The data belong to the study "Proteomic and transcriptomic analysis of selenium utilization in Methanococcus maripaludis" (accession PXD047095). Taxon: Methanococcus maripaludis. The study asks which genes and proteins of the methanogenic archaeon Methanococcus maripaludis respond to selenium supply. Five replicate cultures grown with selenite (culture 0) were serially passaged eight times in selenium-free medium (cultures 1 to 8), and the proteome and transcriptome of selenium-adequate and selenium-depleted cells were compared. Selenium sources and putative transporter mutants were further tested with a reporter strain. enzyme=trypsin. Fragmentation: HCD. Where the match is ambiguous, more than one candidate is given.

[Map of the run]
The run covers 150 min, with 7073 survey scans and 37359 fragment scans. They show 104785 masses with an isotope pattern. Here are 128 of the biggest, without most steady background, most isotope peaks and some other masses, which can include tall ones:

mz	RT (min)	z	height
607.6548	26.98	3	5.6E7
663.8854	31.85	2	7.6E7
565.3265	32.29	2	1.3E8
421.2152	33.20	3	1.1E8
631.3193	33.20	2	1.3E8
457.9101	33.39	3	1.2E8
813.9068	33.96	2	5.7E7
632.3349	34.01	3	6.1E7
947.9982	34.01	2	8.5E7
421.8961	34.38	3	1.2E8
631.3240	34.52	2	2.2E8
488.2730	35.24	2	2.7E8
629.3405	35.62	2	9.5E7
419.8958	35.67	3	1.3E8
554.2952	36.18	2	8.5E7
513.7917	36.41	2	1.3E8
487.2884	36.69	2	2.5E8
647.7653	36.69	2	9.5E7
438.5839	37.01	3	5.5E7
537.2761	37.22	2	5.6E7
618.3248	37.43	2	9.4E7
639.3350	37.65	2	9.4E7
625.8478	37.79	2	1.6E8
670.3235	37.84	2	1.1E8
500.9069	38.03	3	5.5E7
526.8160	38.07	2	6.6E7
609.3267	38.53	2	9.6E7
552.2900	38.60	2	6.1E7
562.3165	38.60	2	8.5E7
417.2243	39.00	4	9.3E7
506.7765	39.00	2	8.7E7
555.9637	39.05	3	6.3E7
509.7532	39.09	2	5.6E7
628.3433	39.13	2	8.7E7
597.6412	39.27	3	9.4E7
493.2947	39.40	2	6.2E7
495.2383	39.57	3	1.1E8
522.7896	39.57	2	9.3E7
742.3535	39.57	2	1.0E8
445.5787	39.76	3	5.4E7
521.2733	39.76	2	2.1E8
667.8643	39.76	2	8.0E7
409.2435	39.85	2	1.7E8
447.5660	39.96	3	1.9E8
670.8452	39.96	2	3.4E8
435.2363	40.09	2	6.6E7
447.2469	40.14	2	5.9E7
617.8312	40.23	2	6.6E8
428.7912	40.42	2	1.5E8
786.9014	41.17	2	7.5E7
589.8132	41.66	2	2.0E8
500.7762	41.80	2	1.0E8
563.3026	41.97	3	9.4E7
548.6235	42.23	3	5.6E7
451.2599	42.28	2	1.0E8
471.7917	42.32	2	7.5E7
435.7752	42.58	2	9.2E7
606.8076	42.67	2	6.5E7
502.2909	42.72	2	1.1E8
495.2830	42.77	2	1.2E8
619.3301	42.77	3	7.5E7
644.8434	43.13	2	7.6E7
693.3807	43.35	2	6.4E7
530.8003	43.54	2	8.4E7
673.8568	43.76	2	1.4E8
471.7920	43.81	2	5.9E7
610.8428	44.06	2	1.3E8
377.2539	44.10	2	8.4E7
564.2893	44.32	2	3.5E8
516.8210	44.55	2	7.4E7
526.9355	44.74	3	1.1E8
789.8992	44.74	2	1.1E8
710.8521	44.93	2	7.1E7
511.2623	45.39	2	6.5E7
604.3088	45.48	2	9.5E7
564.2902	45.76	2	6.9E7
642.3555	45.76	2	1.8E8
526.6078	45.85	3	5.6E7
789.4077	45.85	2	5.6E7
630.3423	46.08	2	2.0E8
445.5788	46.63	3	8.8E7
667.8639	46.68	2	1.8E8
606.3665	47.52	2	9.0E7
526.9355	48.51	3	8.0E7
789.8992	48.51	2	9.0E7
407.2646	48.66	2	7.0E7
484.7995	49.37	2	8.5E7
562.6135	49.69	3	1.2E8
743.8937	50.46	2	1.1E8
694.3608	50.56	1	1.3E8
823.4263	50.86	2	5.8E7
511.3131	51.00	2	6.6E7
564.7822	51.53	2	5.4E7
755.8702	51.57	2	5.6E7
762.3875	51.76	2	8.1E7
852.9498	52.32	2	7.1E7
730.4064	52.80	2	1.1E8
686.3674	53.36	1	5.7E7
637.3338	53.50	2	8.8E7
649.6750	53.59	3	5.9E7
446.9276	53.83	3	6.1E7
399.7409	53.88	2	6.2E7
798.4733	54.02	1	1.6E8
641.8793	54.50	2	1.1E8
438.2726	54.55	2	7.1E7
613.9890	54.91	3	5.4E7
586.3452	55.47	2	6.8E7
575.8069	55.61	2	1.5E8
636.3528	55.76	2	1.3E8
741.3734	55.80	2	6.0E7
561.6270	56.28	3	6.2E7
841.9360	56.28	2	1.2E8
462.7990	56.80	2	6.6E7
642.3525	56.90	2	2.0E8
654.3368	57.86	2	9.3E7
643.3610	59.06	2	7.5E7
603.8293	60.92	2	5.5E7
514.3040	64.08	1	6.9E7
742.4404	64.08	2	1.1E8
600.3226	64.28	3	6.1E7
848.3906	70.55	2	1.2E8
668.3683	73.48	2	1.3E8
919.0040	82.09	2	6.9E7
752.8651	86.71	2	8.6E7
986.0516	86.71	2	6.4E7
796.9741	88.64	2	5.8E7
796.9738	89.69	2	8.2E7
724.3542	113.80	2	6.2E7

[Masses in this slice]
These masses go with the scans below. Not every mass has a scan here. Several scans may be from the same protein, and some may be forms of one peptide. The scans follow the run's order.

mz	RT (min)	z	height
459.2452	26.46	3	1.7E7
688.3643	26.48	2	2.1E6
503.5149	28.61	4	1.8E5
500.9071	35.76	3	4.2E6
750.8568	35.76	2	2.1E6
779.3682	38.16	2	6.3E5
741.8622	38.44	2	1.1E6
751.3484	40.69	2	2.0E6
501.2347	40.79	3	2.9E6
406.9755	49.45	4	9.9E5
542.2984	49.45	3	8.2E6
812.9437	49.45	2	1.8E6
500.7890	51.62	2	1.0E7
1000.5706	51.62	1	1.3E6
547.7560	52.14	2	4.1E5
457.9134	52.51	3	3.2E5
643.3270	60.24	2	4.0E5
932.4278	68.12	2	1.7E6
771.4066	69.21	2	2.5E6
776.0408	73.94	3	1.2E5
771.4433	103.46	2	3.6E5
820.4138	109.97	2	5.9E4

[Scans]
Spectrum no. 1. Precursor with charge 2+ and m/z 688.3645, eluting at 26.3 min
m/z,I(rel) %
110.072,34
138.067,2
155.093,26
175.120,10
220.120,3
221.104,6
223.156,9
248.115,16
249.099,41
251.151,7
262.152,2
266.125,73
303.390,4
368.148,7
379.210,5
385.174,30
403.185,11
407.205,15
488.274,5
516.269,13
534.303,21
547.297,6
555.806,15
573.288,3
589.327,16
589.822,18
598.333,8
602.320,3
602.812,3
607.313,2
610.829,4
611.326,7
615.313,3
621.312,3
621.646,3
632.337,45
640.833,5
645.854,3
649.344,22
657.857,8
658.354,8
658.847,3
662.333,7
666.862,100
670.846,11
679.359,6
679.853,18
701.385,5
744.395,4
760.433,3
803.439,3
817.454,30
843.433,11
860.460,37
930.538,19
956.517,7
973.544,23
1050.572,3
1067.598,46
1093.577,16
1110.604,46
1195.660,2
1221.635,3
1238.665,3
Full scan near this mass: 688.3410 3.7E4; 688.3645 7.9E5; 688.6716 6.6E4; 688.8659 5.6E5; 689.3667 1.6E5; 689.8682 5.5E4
Candidate: HQHIGK[+43.0058]PSSVSR (weak, 45%); else HQHLGK[+43.0058]PSSVSR (weak, 45%)
Protein: Large ribosomal subunit protein uL2 (rpl2, Q6LX08)
Interpreted peaks (best match): 266.13 is b2 | 1110.60 is y10 | 632.34 is y6 | 249.10 is b2-NH3 | 860.46 is y8 | 110.07 is immonium H | 385.17 is b3-H2O | 973.54 is y9 | 679.85 is precursor-NH3^2 | 248.12 is b2-H2O | 1093.58 is y10-NH3 | 555.81 is y10^2 | 516.27 is b4 | 403.19 is b3 | 843.43 is y8-NH3 | 175.12 is y1 | 223.16 is HI-CO internal | 956.52 is y9-NH3 | 611.33 is y11-NH3^2 | 251.15 is HI internal | 679.36 is precursor-H2O^2 | 547.30 is y10-NH3^2 | 488.27 is a4 | 379.21 is QHI internal | 610.83 is y11-H2O^2 | 744.40 is b6 | 803.44 is y7 | 615.31 is y6-NH3 | 573.29 is b5 | 1221.64 is y11-NH3 | 1238.67 is y11 | 262.15 is y2

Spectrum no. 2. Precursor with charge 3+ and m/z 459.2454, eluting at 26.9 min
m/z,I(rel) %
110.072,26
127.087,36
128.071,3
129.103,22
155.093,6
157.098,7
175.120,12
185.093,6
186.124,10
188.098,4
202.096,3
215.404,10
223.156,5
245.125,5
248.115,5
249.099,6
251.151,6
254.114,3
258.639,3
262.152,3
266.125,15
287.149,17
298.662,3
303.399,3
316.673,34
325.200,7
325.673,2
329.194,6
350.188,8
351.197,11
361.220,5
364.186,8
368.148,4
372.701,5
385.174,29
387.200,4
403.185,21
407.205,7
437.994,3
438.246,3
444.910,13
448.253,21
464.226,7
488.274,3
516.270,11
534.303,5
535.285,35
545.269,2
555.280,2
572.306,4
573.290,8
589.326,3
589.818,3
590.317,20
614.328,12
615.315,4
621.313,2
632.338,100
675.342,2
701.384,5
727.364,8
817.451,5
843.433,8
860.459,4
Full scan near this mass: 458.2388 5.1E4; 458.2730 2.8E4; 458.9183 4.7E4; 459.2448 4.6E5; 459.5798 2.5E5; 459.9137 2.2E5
Candidate: HQHIGK[+43.0058]PSSVSR (weak, 45%); else HQHLGK[+43.0058]PSSVSR (weak, 45%)
Protein: Large ribosomal subunit protein uL2 (rpl2, Q6LX08)
Interpreted peaks (best match): 632.34 is y6 | 535.29 is y5 | 316.67 is y6^2 | 385.17 is b3-H2O | 110.07 is immonium H | 448.25 is y4 | 403.19 is b3 | 287.15 is b5^2 | 266.13 is b2 | 614.33 is y6-H2O | 175.12 is y1 | 516.27 is b4 | 364.19 is b6-NH3^2 | 573.29 is b5 | 843.43 is y8-NH3 | 727.36 is b6-NH3 | 157.10 is PS-CO internal | 249.10 is b2-NH3 | 251.15 is HI internal | 185.09 is PS internal | 361.22 is y3 | 372.70 is b6^2 | 245.13 is y2-NH3 | 223.16 is HI-CO internal | 248.12 is b2-H2O | 615.32 is y6-NH3 | 860.46 is y8 | 202.10 is b3^2 | 258.64 is b4^2 | 488.27 is a4 | 262.15 is y2 | 555.28 is b5-H2O

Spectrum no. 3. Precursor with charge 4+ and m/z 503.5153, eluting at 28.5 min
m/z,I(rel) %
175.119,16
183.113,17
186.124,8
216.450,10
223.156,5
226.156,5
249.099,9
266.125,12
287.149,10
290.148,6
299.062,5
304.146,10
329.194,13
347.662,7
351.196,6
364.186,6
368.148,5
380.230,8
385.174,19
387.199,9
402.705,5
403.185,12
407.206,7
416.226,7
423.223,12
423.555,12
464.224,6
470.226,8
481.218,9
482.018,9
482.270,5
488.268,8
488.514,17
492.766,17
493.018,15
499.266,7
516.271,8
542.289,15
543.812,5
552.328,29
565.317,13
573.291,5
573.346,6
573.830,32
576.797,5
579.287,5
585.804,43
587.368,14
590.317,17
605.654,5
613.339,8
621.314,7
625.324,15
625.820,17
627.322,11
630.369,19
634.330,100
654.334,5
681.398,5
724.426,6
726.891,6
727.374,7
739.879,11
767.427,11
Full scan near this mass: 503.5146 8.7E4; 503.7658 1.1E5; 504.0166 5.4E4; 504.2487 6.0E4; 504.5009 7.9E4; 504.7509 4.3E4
Candidate: HQHIGK[+43.0058]PSSVSRHTSPGR (weak, 45%); else HQHLGK[+43.0058]PSSVSRHTSPGR (weak, 45%)
Protein: Large ribosomal subunit protein uL2 (rpl2, Q6LX08)
Interpreted peaks (best match): 634.33 is y12^2 | 585.80 is y11^2 | 385.17 is b3-H2O | 625.82 is y12-NH3^2 | 175.12 is y1 | 542.29 is y10^2 | 329.19 is y3 | 403.19 is b3 | 423.56 is y12^3 isotope | 423.22 is y12^3 | 266.13 is b2 | 739.88 is y14-NH3^2 | 287.15 is b5^2 | 249.10 is b2-NH3 | 516.27 is b4 | 499.27 is y14^3 | 416.23 is y4 | 364.19 is b6-NH3^2 | 576.80 is y11-H2O^2 | 654.33 is y6 | 573.29 is b5

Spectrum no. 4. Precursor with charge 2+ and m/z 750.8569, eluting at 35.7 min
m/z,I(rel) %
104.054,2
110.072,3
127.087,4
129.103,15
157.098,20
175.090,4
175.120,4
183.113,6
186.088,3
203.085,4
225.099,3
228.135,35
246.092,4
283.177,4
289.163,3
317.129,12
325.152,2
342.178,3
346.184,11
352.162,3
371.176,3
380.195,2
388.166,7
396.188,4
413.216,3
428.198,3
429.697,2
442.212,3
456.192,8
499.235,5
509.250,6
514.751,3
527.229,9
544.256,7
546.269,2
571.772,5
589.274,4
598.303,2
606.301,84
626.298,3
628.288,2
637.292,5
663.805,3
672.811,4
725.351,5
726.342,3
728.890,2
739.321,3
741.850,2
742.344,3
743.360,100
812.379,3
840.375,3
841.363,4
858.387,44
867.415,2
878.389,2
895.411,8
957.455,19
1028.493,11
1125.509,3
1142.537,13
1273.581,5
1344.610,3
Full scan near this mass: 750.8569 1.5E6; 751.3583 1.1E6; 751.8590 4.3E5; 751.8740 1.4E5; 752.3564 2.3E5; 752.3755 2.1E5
Candidate: GVAMNAVDHPYGGGR (very strong, 99%)
Protein: Large ribosomal subunit protein uL2 (rpl2, Q6LX08)
Interpreted peaks: 743.36 is y7 | 606.30 is y6 | 858.39 is y8 | 228.14 is b3 | 157.10 is b2 | 957.46 is y9 | 129.10 is a2 | 1142.54 is y11 | 317.13 is AMN internal | 346.18 is y4 | 1028.49 is y10 | 527.23 is b6-NH3 | 895.41 is b9 | 456.19 is b5-NH3 | 388.17 is AMNA internal | 544.26 is b6 | 509.25 is y5 | 571.77 is y11^2 | 637.29 is y12^2 | 1273.58 is y12 | 246.09 is MN internal | 203.09 is AM internal | 589.27 is y6-NH3 | 672.81 is y13^2 | 175.12 is y1 | 175.09 is AM-CO internal | 841.36 is y8-NH3 | 840.38 is y8-H2O | 742.34 is precursor-NH3^2 | 514.75 is y10^2 | 289.16 is y3 | 186.09 is NA internal | 1344.61 is y13 | 1125.51 is y11-NH3 | 626.30 is b7-NH3 | 110.07 is immonium H | 663.81 is b14^2 | 352.16 is VDH internal | 429.70 is y8^2 | 867.42 is a9 | 104.05 is immonium M | 741.85 is precursor-H2O^2 | 628.29 is y12-H2O^2 | 878.39 is b9-NH3

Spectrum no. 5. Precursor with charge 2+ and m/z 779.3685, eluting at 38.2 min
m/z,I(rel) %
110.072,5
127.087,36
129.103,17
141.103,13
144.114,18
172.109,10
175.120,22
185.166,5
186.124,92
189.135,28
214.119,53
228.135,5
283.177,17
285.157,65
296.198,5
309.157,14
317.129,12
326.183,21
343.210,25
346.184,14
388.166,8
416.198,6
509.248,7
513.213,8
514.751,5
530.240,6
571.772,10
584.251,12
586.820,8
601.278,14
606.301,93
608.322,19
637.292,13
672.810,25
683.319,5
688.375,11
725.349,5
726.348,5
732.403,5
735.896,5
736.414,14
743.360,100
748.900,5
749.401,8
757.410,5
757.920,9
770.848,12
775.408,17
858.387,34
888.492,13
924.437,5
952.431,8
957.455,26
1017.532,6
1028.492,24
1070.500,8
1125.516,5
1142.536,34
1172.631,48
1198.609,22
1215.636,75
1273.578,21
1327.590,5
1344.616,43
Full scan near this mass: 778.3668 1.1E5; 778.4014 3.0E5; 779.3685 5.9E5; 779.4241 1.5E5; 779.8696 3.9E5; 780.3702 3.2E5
Relative to scan 4, this peptide measures about 57.02 Da heavier. Shared peaks include scan 4's y10, y10^2, y11, y11^2, y12, y12^2, y13 and y13^2. Shifted by that mass: scan 4's b2 to 214.12, b3 to 285.16, b6 to 601.28, b9 to 952.43.
Candidate: [+57.0215]-GVAMNAVDHPYGGGR (weak, 50%)
Protein: Large ribosomal subunit protein uL2 (rpl2, Q6LX08), if the peptide is right
Interpreted peaks: 743.36 is y7 | 606.30 is y6 | 186.12 is a2 | 285.16 is b3 | 214.12 is b2 | 1344.62 is y13 | 858.39 is y8 | 1142.54 is y11 | 957.46 is y9 | 672.81 is y13^2 | 1028.49 is y10 | 175.12 is y1 | 1273.58 is y12 | 346.18 is y4 | 601.28 is b6 | 637.29 is y12^2 | 317.13 is AMN internal | 584.25 is b6-NH3 | 770.85 is precursor-NH3^2 | 571.77 is y11^2 | 952.43 is b9 | 388.17 is AMNA internal | 513.21 is b5-NH3 | 509.25 is y5 | 416.20 is b4 | 530.24 is b5 | 514.75 is y10^2 | 1125.52 is y11-NH3 | 110.07 is immonium H | 924.44 is a9 | 1327.59 is y13-NH3 | 683.32 is b7-NH3

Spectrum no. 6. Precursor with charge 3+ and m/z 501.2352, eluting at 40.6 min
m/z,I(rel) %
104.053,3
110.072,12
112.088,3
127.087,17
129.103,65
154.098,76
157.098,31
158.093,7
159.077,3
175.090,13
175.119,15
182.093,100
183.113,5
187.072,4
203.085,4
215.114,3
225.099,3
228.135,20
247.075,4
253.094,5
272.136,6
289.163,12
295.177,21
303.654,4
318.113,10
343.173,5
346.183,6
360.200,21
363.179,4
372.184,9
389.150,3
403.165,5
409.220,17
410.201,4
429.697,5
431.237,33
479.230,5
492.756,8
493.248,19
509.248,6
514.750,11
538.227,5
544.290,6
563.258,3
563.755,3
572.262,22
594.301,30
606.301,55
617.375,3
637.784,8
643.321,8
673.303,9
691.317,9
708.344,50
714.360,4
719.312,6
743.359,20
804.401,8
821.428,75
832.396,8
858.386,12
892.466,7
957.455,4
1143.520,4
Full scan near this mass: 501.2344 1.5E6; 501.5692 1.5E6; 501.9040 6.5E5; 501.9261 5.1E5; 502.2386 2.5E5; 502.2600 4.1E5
Compared with scan 4, the neutral mass is about 0.98 Da heavier. Shared peaks include that scan's y4, y5, y6, y7, y8, y8^2, y9 and y10^2. Shifted by that mass, divided by the ion's charge: that scan's y11 to 1143.52, y11^2 to 572.26, y12^2 to 637.78, y13^2 to 673.30.
Candidate: GVAMN[+0.9840]AVDHPYGGGR (very strong, 99%)
Protein: Large ribosomal subunit protein uL2 (rpl2, Q6LX08)
Interpreted peaks: 129.10 is a2 | 606.30 is y6 | 157.10 is b2 | 572.26 is y11^2 | 228.14 is b3 | 743.36 is y7 | 175.12 is y1 | 289.16 is y3 | 110.07 is immonium H | 858.39 is y8 | 514.75 is y10^2 | 318.11 is AMN[+0.9840] internal | 673.30 is y13^2 | 372.18 is y7^2 | 637.78 is y12^2 | 158.09 is y1-NH3 | 509.25 is y5 | 272.14 is y3-NH3 | 346.18 is y4 | 479.23 is y9^2 | 429.70 is y8^2 | 1143.52 is y11 | 303.65 is y6^2 | 957.46 is y9 | 104.05 is immonium M | 389.15 is AMN[+0.9840]A internal | 563.76 is y11-NH3^2 | 563.26 is y11-H2O^2 | 112.09 is immonium R-NH3 | 215.11 is y2-NH3

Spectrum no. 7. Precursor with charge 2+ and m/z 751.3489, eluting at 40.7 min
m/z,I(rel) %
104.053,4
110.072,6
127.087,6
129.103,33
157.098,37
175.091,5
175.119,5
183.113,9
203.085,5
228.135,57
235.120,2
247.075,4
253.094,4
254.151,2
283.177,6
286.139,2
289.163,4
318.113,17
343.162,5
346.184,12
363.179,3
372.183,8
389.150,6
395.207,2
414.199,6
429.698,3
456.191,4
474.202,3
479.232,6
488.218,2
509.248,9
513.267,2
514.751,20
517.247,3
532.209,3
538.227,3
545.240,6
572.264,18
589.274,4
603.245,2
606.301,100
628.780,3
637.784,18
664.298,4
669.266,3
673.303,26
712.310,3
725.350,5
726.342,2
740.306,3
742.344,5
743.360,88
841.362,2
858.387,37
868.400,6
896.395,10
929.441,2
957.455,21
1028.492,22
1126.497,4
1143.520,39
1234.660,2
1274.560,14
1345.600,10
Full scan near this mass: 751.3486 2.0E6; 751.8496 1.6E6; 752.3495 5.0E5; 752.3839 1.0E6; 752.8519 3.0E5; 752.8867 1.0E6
The same neutral mass as scan 6, in a different charge state and at about the same time. Recurring here: scan 6's y8^2, y9, y9^2, y10^2, y11, y11^2, y12^2 and y13^2.
Candidate: GVAMN[+0.9840]AVDHPYGGGR (very strong, 99%)
Protein: Large ribosomal subunit protein uL2 (rpl2, Q6LX08)
Interpreted peaks: 606.30 is y6 | 743.36 is y7 | 228.14 is b3 | 1143.52 is y11 | 157.10 is b2 | 858.39 is y8 | 129.10 is a2 | 673.30 is y13^2 | 1028.49 is y10 | 957.46 is y9 | 514.75 is y10^2 | 572.26 is y11^2 | 637.78 is y12^2 | 318.11 is AMN[+0.9840] internal | 1274.56 is y12 | 346.18 is y4 | 896.40 is b9 | 1345.60 is y13 | 509.25 is y5 | 372.18 is y7^2 | 868.40 is a9 | 110.07 is immonium H | 479.23 is y9^2 | 389.15 is AMN[+0.9840]A internal | 545.24 is b6 | 175.12 is y1 | 175.09 is AM-CO internal | 203.09 is AM internal | 742.34 is precursor-H2O^2 | 456.19 is b5-H2O | 289.16 is y3 | 253.09 is DH internal | 104.05 is immonium M | 589.27 is y6-NH3 | 1126.50 is y11-NH3 | 247.08 is MN[+0.9840] internal | 664.30 is b14^2 | 429.70 is y8^2 | 517.25 is a6 | 628.78 is y12-H2O^2 | 474.20 is b5 | 235.12 is HP internal | 488.22 is b10-H2O^2 | 841.36 is y8-NH3 | 286.14 is N[+0.9840]AV internal

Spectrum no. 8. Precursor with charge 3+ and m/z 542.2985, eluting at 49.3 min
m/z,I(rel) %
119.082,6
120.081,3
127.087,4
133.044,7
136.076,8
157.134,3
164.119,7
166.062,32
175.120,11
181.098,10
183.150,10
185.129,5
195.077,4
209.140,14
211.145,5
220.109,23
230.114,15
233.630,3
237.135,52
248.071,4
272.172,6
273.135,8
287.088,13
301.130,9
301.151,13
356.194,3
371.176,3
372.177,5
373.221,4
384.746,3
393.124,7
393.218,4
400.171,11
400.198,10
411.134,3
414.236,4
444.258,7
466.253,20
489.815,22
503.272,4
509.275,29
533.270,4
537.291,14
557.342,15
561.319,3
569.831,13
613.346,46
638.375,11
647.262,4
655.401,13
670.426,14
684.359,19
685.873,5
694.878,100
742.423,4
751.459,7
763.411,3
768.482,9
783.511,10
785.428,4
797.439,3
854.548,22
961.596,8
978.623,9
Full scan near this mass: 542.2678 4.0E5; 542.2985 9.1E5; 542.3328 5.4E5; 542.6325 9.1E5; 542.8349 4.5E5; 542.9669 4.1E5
Candidate: VHYSC[+57.0215]PIIGGIRPR (very strong, 99%)
Protein: Energy-converting hydrogenase B subunit N (HNP85_000861, A0A7J9NXG3)
Interpreted peaks: 694.88 is y12^2 | 237.14 is b2 | 613.35 is y11^2 | 509.28 is y13^3 | 489.82 is y9^2 | 209.14 is a2 | 655.40 is y6 | 569.83 is y10^2 | 175.12 is y1 | 638.38 is y6-NH3 | 183.15 is PI-CO internal | 400.20 is b3 | 301.13 is HY internal | 978.62 is y9 | 768.48 is y7 | 273.14 is HY-CO internal | 961.60 is y9-NH3 | 136.08 is immonium Y | 751.46 is y7-NH3 | 393.12 is YSC[+57.0215]-H2O internal | 133.04 is immonium C(cam) | 272.17 is y2 | 211.15 is PI internal | 685.87 is y12-H2O^2 | 647.26 is b5 | 248.07 is SC[+57.0215] internal | 371.18 is C[+57.0215]PI internal | 411.13 is YSC[+57.0215] internal | 561.32 is y10-NH3^2 | 763.41 is y13^2 | 384.75 is y7^2

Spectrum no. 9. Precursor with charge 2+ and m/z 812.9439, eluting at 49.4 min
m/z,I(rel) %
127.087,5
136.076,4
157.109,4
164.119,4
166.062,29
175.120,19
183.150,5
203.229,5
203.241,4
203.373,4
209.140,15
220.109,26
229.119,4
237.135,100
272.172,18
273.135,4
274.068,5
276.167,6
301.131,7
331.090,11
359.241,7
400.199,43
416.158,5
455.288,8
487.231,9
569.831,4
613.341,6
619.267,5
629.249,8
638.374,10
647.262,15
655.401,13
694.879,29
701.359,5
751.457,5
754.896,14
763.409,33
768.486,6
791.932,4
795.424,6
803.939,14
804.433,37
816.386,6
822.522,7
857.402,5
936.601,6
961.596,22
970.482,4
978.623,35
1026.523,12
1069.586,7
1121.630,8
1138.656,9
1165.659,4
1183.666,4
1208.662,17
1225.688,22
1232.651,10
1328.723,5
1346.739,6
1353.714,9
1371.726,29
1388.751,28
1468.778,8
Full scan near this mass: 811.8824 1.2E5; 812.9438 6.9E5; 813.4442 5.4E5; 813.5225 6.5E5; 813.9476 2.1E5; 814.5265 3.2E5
Same neutral mass as scan 8, at another charge and at about the same time. Recurring here: that scan's y1, y2, y6, y7, y9, y10^2, y12^2 and y13^2.
Candidate: VHYSC[+57.0215]PIIGGIRPR (very strong, 99%)
Protein: Energy-converting hydrogenase B subunit N (HNP85_000861, A0A7J9NXG3)
Interpreted peaks: 237.14 is b2 | 400.20 is b3 | 804.43 is precursor-NH3^2 | 978.62 is y9 | 763.41 is y13^2 | 1371.73 is y12-NH3 | 694.88 is y12^2 | 1388.75 is y12 | 1225.69 is y11 | 961.60 is y9-NH3 | 175.12 is y1 | 272.17 is y2 | 1208.66 is y11-NH3 | 647.26 is b5 | 209.14 is a2 | 803.94 is precursor-H2O^2 | 754.90 is y13-NH3^2 | 655.40 is y6 | 638.37 is y6-NH3 | 487.23 is b4 | 1138.66 is y10 | 1353.71 is b12 | 629.25 is b5-H2O | 1121.63 is y10-NH3 | 301.13 is HY internal | 768.49 is y7 | 857.40 is b7 | 751.46 is y7-NH3 | 619.27 is a5 | 273.14 is HY-CO internal | 136.08 is immonium Y | 569.83 is y10^2 | 970.48 is b8 | 157.11 is y1-H2O

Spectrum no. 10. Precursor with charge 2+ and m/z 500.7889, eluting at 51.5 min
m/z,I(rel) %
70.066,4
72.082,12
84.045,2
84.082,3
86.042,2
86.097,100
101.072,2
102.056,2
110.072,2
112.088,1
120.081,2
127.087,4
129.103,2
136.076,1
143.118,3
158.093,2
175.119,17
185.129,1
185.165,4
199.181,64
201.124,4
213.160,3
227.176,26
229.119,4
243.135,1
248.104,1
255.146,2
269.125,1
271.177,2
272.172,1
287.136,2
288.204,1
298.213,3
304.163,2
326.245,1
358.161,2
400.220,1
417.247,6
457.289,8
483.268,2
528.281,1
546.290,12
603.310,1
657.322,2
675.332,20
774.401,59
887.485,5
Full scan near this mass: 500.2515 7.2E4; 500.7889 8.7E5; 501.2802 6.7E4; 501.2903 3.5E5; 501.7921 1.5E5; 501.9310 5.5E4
Candidate: IIVEELER (very strong, 99%)
Protein: Energy-converting hydrogenase B subunit N (HNP85_000861, A0A7J9NXG3)
Interpreted peaks: 86.10 is immonium L/I | 199.18 is a2 | 774.40 is y6 | 227.18 is b2 | 675.33 is y5 | 175.12 is y1 | 72.08 is immonium V | 546.29 is y4 | 417.25 is y3 | 887.49 is y7 | 229.12 is VE internal | 185.17 is IV-CO internal | 201.12 is VE-CO internal | 213.16 is IV internal | 158.09 is y1-NH3 | 358.16 is VEE internal | 657.32 is y5-H2O | 287.14 is y2-NH3 | 102.06 is immonium E | 84.05 is immonium E-H2O | 304.16 is y2 | 400.22 is y3-NH3 | 326.25 is b3 | 243.14 is EL internal | 112.09 is immonium R-NH3 | 528.28 is y4-H2O

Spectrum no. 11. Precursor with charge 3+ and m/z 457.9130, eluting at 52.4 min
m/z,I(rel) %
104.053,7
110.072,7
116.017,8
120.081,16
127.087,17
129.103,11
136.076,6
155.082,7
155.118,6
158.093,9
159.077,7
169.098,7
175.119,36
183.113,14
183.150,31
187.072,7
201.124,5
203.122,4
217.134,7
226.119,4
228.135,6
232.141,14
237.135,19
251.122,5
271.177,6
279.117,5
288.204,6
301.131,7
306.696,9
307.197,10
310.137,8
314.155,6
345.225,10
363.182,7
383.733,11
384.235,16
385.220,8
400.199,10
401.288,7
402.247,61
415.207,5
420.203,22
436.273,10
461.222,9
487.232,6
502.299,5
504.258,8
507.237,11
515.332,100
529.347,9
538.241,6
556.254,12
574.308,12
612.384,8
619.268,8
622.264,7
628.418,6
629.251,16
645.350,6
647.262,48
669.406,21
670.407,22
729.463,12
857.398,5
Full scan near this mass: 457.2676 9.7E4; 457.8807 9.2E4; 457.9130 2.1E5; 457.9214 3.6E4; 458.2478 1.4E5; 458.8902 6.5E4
Compared with scan 9, this peptide measures about 253.16 Da lighter. Shared peaks include scan 9's b2, b3, b4, b5, b7 and y1. Moved by the same mass: that scan's y6 to 402.25 (y4 here), y7 to 515.33 (y5 here).
Candidate: VHYSC[+57.0215]PIIGGIR (very strong, 99%)
Protein: Energy-converting hydrogenase B subunit N (HNP85_000861, A0A7J9NXG3)
Interpreted peaks: 515.33 is y5 | 402.25 is y4 | 647.26 is b5 | 175.12 is y1 | 237.14 is b2 | 629.25 is b5-H2O | 384.24 is y4-H2O | 400.20 is b3 | 345.23 is y3 | 158.09 is y1-NH3 | 619.27 is a5 | 385.22 is y4-NH3 | 110.07 is immonium H | 301.13 is HY internal | 487.23 is b4 | 136.08 is immonium Y | 228.14 is IGG internal | 288.20 is y2 | 271.18 is y2-NH3 | 628.42 is y6 | 857.40 is b7

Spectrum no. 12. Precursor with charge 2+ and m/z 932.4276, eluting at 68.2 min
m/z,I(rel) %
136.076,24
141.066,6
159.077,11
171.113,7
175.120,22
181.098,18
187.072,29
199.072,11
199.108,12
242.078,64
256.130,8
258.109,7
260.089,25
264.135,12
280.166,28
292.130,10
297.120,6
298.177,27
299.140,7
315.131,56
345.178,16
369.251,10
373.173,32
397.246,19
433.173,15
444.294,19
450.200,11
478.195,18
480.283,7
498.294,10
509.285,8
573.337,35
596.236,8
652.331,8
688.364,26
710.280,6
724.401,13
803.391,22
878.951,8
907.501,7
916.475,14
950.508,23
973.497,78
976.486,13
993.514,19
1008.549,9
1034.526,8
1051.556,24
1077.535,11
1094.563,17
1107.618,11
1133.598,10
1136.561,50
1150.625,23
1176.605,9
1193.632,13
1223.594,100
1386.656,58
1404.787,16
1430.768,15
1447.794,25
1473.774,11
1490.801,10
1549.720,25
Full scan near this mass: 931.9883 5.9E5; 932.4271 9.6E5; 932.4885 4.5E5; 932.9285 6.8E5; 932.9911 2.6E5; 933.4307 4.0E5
Candidate: GEQYYSYGLDDEGLVR (very strong, 99%)
Protein: Energy-converting hydrogenase B subunit N (HNP85_000861, A0A7J9NXG3)
Interpreted peaks: 1223.59 is y11 | 973.50 is y9 | 1386.66 is y12 | 315.13 is b3 | 1136.56 is y10 | 573.34 is y5 | 187.07 is b2 | 688.36 is y6 | 1549.72 is y13 | 136.08 is immonium Y | 803.39 is y7 | 175.12 is y1 | 444.29 is y4 | 478.20 is b4 | 916.48 is y8 | 264.14 is QY-CO internal | 159.08 is a2 | 450.20 is a4 | 292.13 is QY internal | 258.11 is EQ internal | 171.11 is GL internal | 297.12 is b3-H2O | 710.28 is b6-H2O

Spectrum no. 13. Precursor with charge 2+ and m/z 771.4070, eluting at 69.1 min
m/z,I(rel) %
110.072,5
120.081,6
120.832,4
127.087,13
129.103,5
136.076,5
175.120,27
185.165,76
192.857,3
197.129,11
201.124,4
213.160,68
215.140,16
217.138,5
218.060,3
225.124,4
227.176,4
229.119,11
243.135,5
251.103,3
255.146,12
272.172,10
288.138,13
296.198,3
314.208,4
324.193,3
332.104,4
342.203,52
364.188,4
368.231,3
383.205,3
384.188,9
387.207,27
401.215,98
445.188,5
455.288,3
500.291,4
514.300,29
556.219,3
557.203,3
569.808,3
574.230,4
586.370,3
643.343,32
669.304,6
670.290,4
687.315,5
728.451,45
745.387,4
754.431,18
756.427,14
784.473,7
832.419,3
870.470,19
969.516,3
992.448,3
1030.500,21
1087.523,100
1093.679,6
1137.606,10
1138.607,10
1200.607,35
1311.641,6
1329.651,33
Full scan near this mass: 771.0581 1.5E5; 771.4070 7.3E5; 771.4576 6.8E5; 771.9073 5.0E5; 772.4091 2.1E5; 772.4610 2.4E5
Candidate: LVEIGC[+57.0215]NIEIPER (very strong, 99%)
Protein: Energy-converting hydrogenase B subunit N (HNP85_000861, A0A7J9NXG3)
Interpreted peaks: 1087.52 is y9 | 401.22 is y3 | 185.17 is a2 | 213.16 is b2 | 342.20 is b3 | 1200.61 is y10 | 1329.65 is y11 | 643.34 is y5 | 514.30 is y4 | 175.12 is y1 | 1030.50 is y8 | 870.47 is y7 | 215.14 is EI-CO internal | 756.43 is y6 | 229.12 is VE internal | 384.19 is y3-NH3 | 1311.64 is y11-H2O | 445.19 is IGC[+57.0215]N internal | 243.14 is EI internal | 314.21 is a3 | 332.10 is GC[+57.0215]N internal | 225.12 is EI-H2O internal | 201.12 is VE-CO internal | 218.06 is GC[+57.0215] internal | 455.29 is b4 | 383.21 is y3-H2O | 324.19 is b3-H2O

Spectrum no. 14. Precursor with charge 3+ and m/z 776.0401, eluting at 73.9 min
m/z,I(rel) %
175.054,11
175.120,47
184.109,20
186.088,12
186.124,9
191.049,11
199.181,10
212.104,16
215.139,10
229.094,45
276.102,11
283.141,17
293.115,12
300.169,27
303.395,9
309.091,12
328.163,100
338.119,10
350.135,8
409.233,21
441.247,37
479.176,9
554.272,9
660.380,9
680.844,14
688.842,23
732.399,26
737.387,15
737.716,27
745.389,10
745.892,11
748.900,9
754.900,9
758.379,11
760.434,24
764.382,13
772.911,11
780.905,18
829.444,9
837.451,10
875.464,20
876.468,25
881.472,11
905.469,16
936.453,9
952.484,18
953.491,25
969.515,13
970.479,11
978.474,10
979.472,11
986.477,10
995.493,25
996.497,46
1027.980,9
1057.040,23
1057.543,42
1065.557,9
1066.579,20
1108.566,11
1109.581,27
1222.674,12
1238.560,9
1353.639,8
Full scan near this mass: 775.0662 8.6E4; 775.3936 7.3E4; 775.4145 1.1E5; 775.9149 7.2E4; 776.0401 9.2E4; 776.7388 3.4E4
Candidate: [+43.0058]-MYEGEIAIGPVHSTM[+15.9949]LEPHR (very weak, 35%)
Protein: Energy-converting hydrogenase B subunit N (HNP85_000861, A0A7J9NXG3), if the peptide is right
Interpreted peaks: 175.12 is y1 | 688.84 is y12^2 | 409.23 is y3 | 780.91 is y14^2 | 175.05 is b1 | 745.89 is y13^2 isotope | 745.39 is y13^2 | 837.45 is y15^2 | 986.48 is y8 | 338.12 is b2

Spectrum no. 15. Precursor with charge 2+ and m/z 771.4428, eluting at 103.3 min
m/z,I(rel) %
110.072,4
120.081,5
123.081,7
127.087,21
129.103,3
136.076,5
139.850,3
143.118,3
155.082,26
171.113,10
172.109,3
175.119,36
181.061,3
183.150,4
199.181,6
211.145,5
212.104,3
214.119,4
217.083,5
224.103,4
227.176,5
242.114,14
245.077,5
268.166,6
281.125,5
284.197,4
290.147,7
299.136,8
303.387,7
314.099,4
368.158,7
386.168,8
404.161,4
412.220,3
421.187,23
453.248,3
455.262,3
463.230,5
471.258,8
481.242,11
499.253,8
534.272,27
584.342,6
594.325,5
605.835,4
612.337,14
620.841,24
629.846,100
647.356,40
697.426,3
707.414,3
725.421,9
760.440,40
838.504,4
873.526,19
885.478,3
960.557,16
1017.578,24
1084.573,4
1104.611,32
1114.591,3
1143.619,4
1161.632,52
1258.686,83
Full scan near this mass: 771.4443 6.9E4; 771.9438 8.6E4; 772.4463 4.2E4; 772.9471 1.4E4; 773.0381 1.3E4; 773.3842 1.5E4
Candidate: LGIPGSGSLLLIMDR (very strong, 99%)
Protein: Uncharacterized protein (HNP95_000233, A0A7J9PPK5)
Interpreted peaks: 629.85 is y12^2 | 1258.69 is y12 | 1161.63 is y11 | 760.44 is y6 | 647.36 is y5 | 175.12 is y1 | 1104.61 is y10 | 534.27 is y4 | 155.08 is PG internal | 1017.58 is y9 | 620.84 is y12-H2O^2 | 421.19 is y3 | 127.09 is PG-CO internal | 873.53 is y7 | 960.56 is y8 | 242.11 is PGS internal | 171.11 is b2 | 299.14 is PGSG internal | 386.17 is PGSGS internal | 499.25 is PGSGSL internal | 290.15 is y2 | 199.18 is LL-CO internal | 268.17 is GIP internal | 227.18 is LL internal | 211.15 is IP internal | 284.20 is b3 | 1143.62 is y11-H2O | 404.16 is y3-NH3 | 224.10 is PGS-H2O internal | 183.15 is IP-CO internal | 143.12 is a2

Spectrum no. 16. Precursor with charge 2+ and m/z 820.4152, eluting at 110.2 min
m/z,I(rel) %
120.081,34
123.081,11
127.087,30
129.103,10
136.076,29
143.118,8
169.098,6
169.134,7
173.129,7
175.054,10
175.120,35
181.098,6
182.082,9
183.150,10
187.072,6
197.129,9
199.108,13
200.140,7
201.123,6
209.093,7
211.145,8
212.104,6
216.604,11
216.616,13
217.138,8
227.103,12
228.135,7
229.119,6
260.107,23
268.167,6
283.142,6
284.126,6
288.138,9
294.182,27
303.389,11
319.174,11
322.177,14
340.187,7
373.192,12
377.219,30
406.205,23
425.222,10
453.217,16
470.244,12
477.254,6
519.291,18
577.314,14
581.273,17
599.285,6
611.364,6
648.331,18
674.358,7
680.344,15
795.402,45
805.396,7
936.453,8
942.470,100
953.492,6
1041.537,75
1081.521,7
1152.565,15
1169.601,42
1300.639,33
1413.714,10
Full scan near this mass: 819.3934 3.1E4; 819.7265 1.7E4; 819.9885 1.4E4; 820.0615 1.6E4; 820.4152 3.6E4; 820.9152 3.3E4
Candidate: EPIMQVFFEISGSR (very strong, 99%)
Protein: Energy-converting hydrogenase B subunit N (HNP85_000861, A0A7J9NXG3)
Interpreted peaks: 942.47 is y8 | 1041.54 is y9 | 795.40 is y7 | 1169.60 is y10 | 175.12 is y1 | 120.08 is immonium F | 1300.64 is y11 | 406.21 is y4 | 260.11 is MQ internal | 648.33 is y6 | 519.29 is y5 | 581.27 is b5-H2O | 453.22 is b4-H2O | 1152.57 is y10-NH3 | 680.34 is b6-H2O | 322.18 is b3-H2O | 199.11 is a2 | 470.24 is PIMQ internal | 227.10 is b2 | 373.19 is IMQ internal | 319.17 is y3 | 1413.71 is y12 | 183.15 is PI-CO internal | 211.15 is PI internal | 209.09 is b2-H2O | 228.14 is QV internal | 200.14 is QV-CO internal | 340.19 is b3 | 173.13 is IS-CO internal | 201.12 is IS internal | 599.29 is b5

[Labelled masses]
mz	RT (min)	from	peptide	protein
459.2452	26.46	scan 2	HQHIGK[+43.0058]PSSVSR (I or L uncertain)	rpl2
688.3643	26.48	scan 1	HQHIGK[+43.0058]PSSVSR (I or L uncertain)	rpl2
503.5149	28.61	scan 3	HQHIGK[+43.0058]PSSVSRHTSPGR (I or L uncertain)	rpl2
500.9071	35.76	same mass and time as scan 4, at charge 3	GVAMNAVDHPYGGGR	rpl2
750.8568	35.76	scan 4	GVAMNAVDHPYGGGR	rpl2
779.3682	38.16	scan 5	[+57.0215]-GVAMNAVDHPYGGGR (uncertain)	rpl2, if the peptide is right
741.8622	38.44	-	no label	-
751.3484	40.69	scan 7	GVAMN[+0.9840]AVDHPYGGGR	rpl2
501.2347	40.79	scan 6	GVAMN[+0.9840]AVDHPYGGGR	rpl2
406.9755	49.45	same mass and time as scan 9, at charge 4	VHYSC[+57.0215]PIIGGIRPR	Energy-converting hydrogenase B subunit N (A0A7J9NXG3)
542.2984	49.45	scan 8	VHYSC[+57.0215]PIIGGIRPR	Energy-converting hydrogenase B subunit N (A0A7J9NXG3)
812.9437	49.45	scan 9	VHYSC[+57.0215]PIIGGIRPR	Energy-converting hydrogenase B subunit N (A0A7J9NXG3)
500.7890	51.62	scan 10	IIVEELER	Energy-converting hydrogenase B subunit N (A0A7J9NXG3)
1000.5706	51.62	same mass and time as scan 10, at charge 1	IIVEELER	Energy-converting hydrogenase B subunit N (A0A7J9NXG3)
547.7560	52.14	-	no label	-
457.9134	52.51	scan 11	VHYSC[+57.0215]PIIGGIR	Energy-converting hydrogenase B subunit N (A0A7J9NXG3)
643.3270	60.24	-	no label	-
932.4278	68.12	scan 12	GEQYYSYGLDDEGLVR	Energy-converting hydrogenase B subunit N (A0A7J9NXG3)
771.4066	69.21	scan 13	LVEIGC[+57.0215]NIEIPER	Energy-converting hydrogenase B subunit N (A0A7J9NXG3)
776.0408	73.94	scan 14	[+43.0058]-MYEGEIAIGPVHSTM[+15.9949]LEPHR (only a guess)	Energy-converting hydrogenase B subunit N (A0A7J9NXG3), if the peptide is right
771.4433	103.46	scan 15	LGIPGSGSLLLIMDR	Uncharacterized protein (A0A7J9PPK5)
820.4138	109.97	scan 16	EPIMQVFFEISGSR	Energy-converting hydrogenase B subunit N (A0A7J9NXG3)

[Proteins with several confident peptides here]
- Scans 1, 2, 3, 4, 6 and 7: 3 peptides of Large ribosomal subunit protein uL2 (rpl2, Q6LX08). These scans cover residues 195-227 of its 240 residues. Scan 5 may belong here too.
- Scans 8, 9, 10, 11, 12, 13 and 16: 6 peptides of Energy-converting hydrogenase B subunit N (HNP85_000861, A0A7J9NXG3). These scans cover residues 78-90, 96-103, 132-159 and 307-322 of its 375 residues. Scan 14 may belong here too.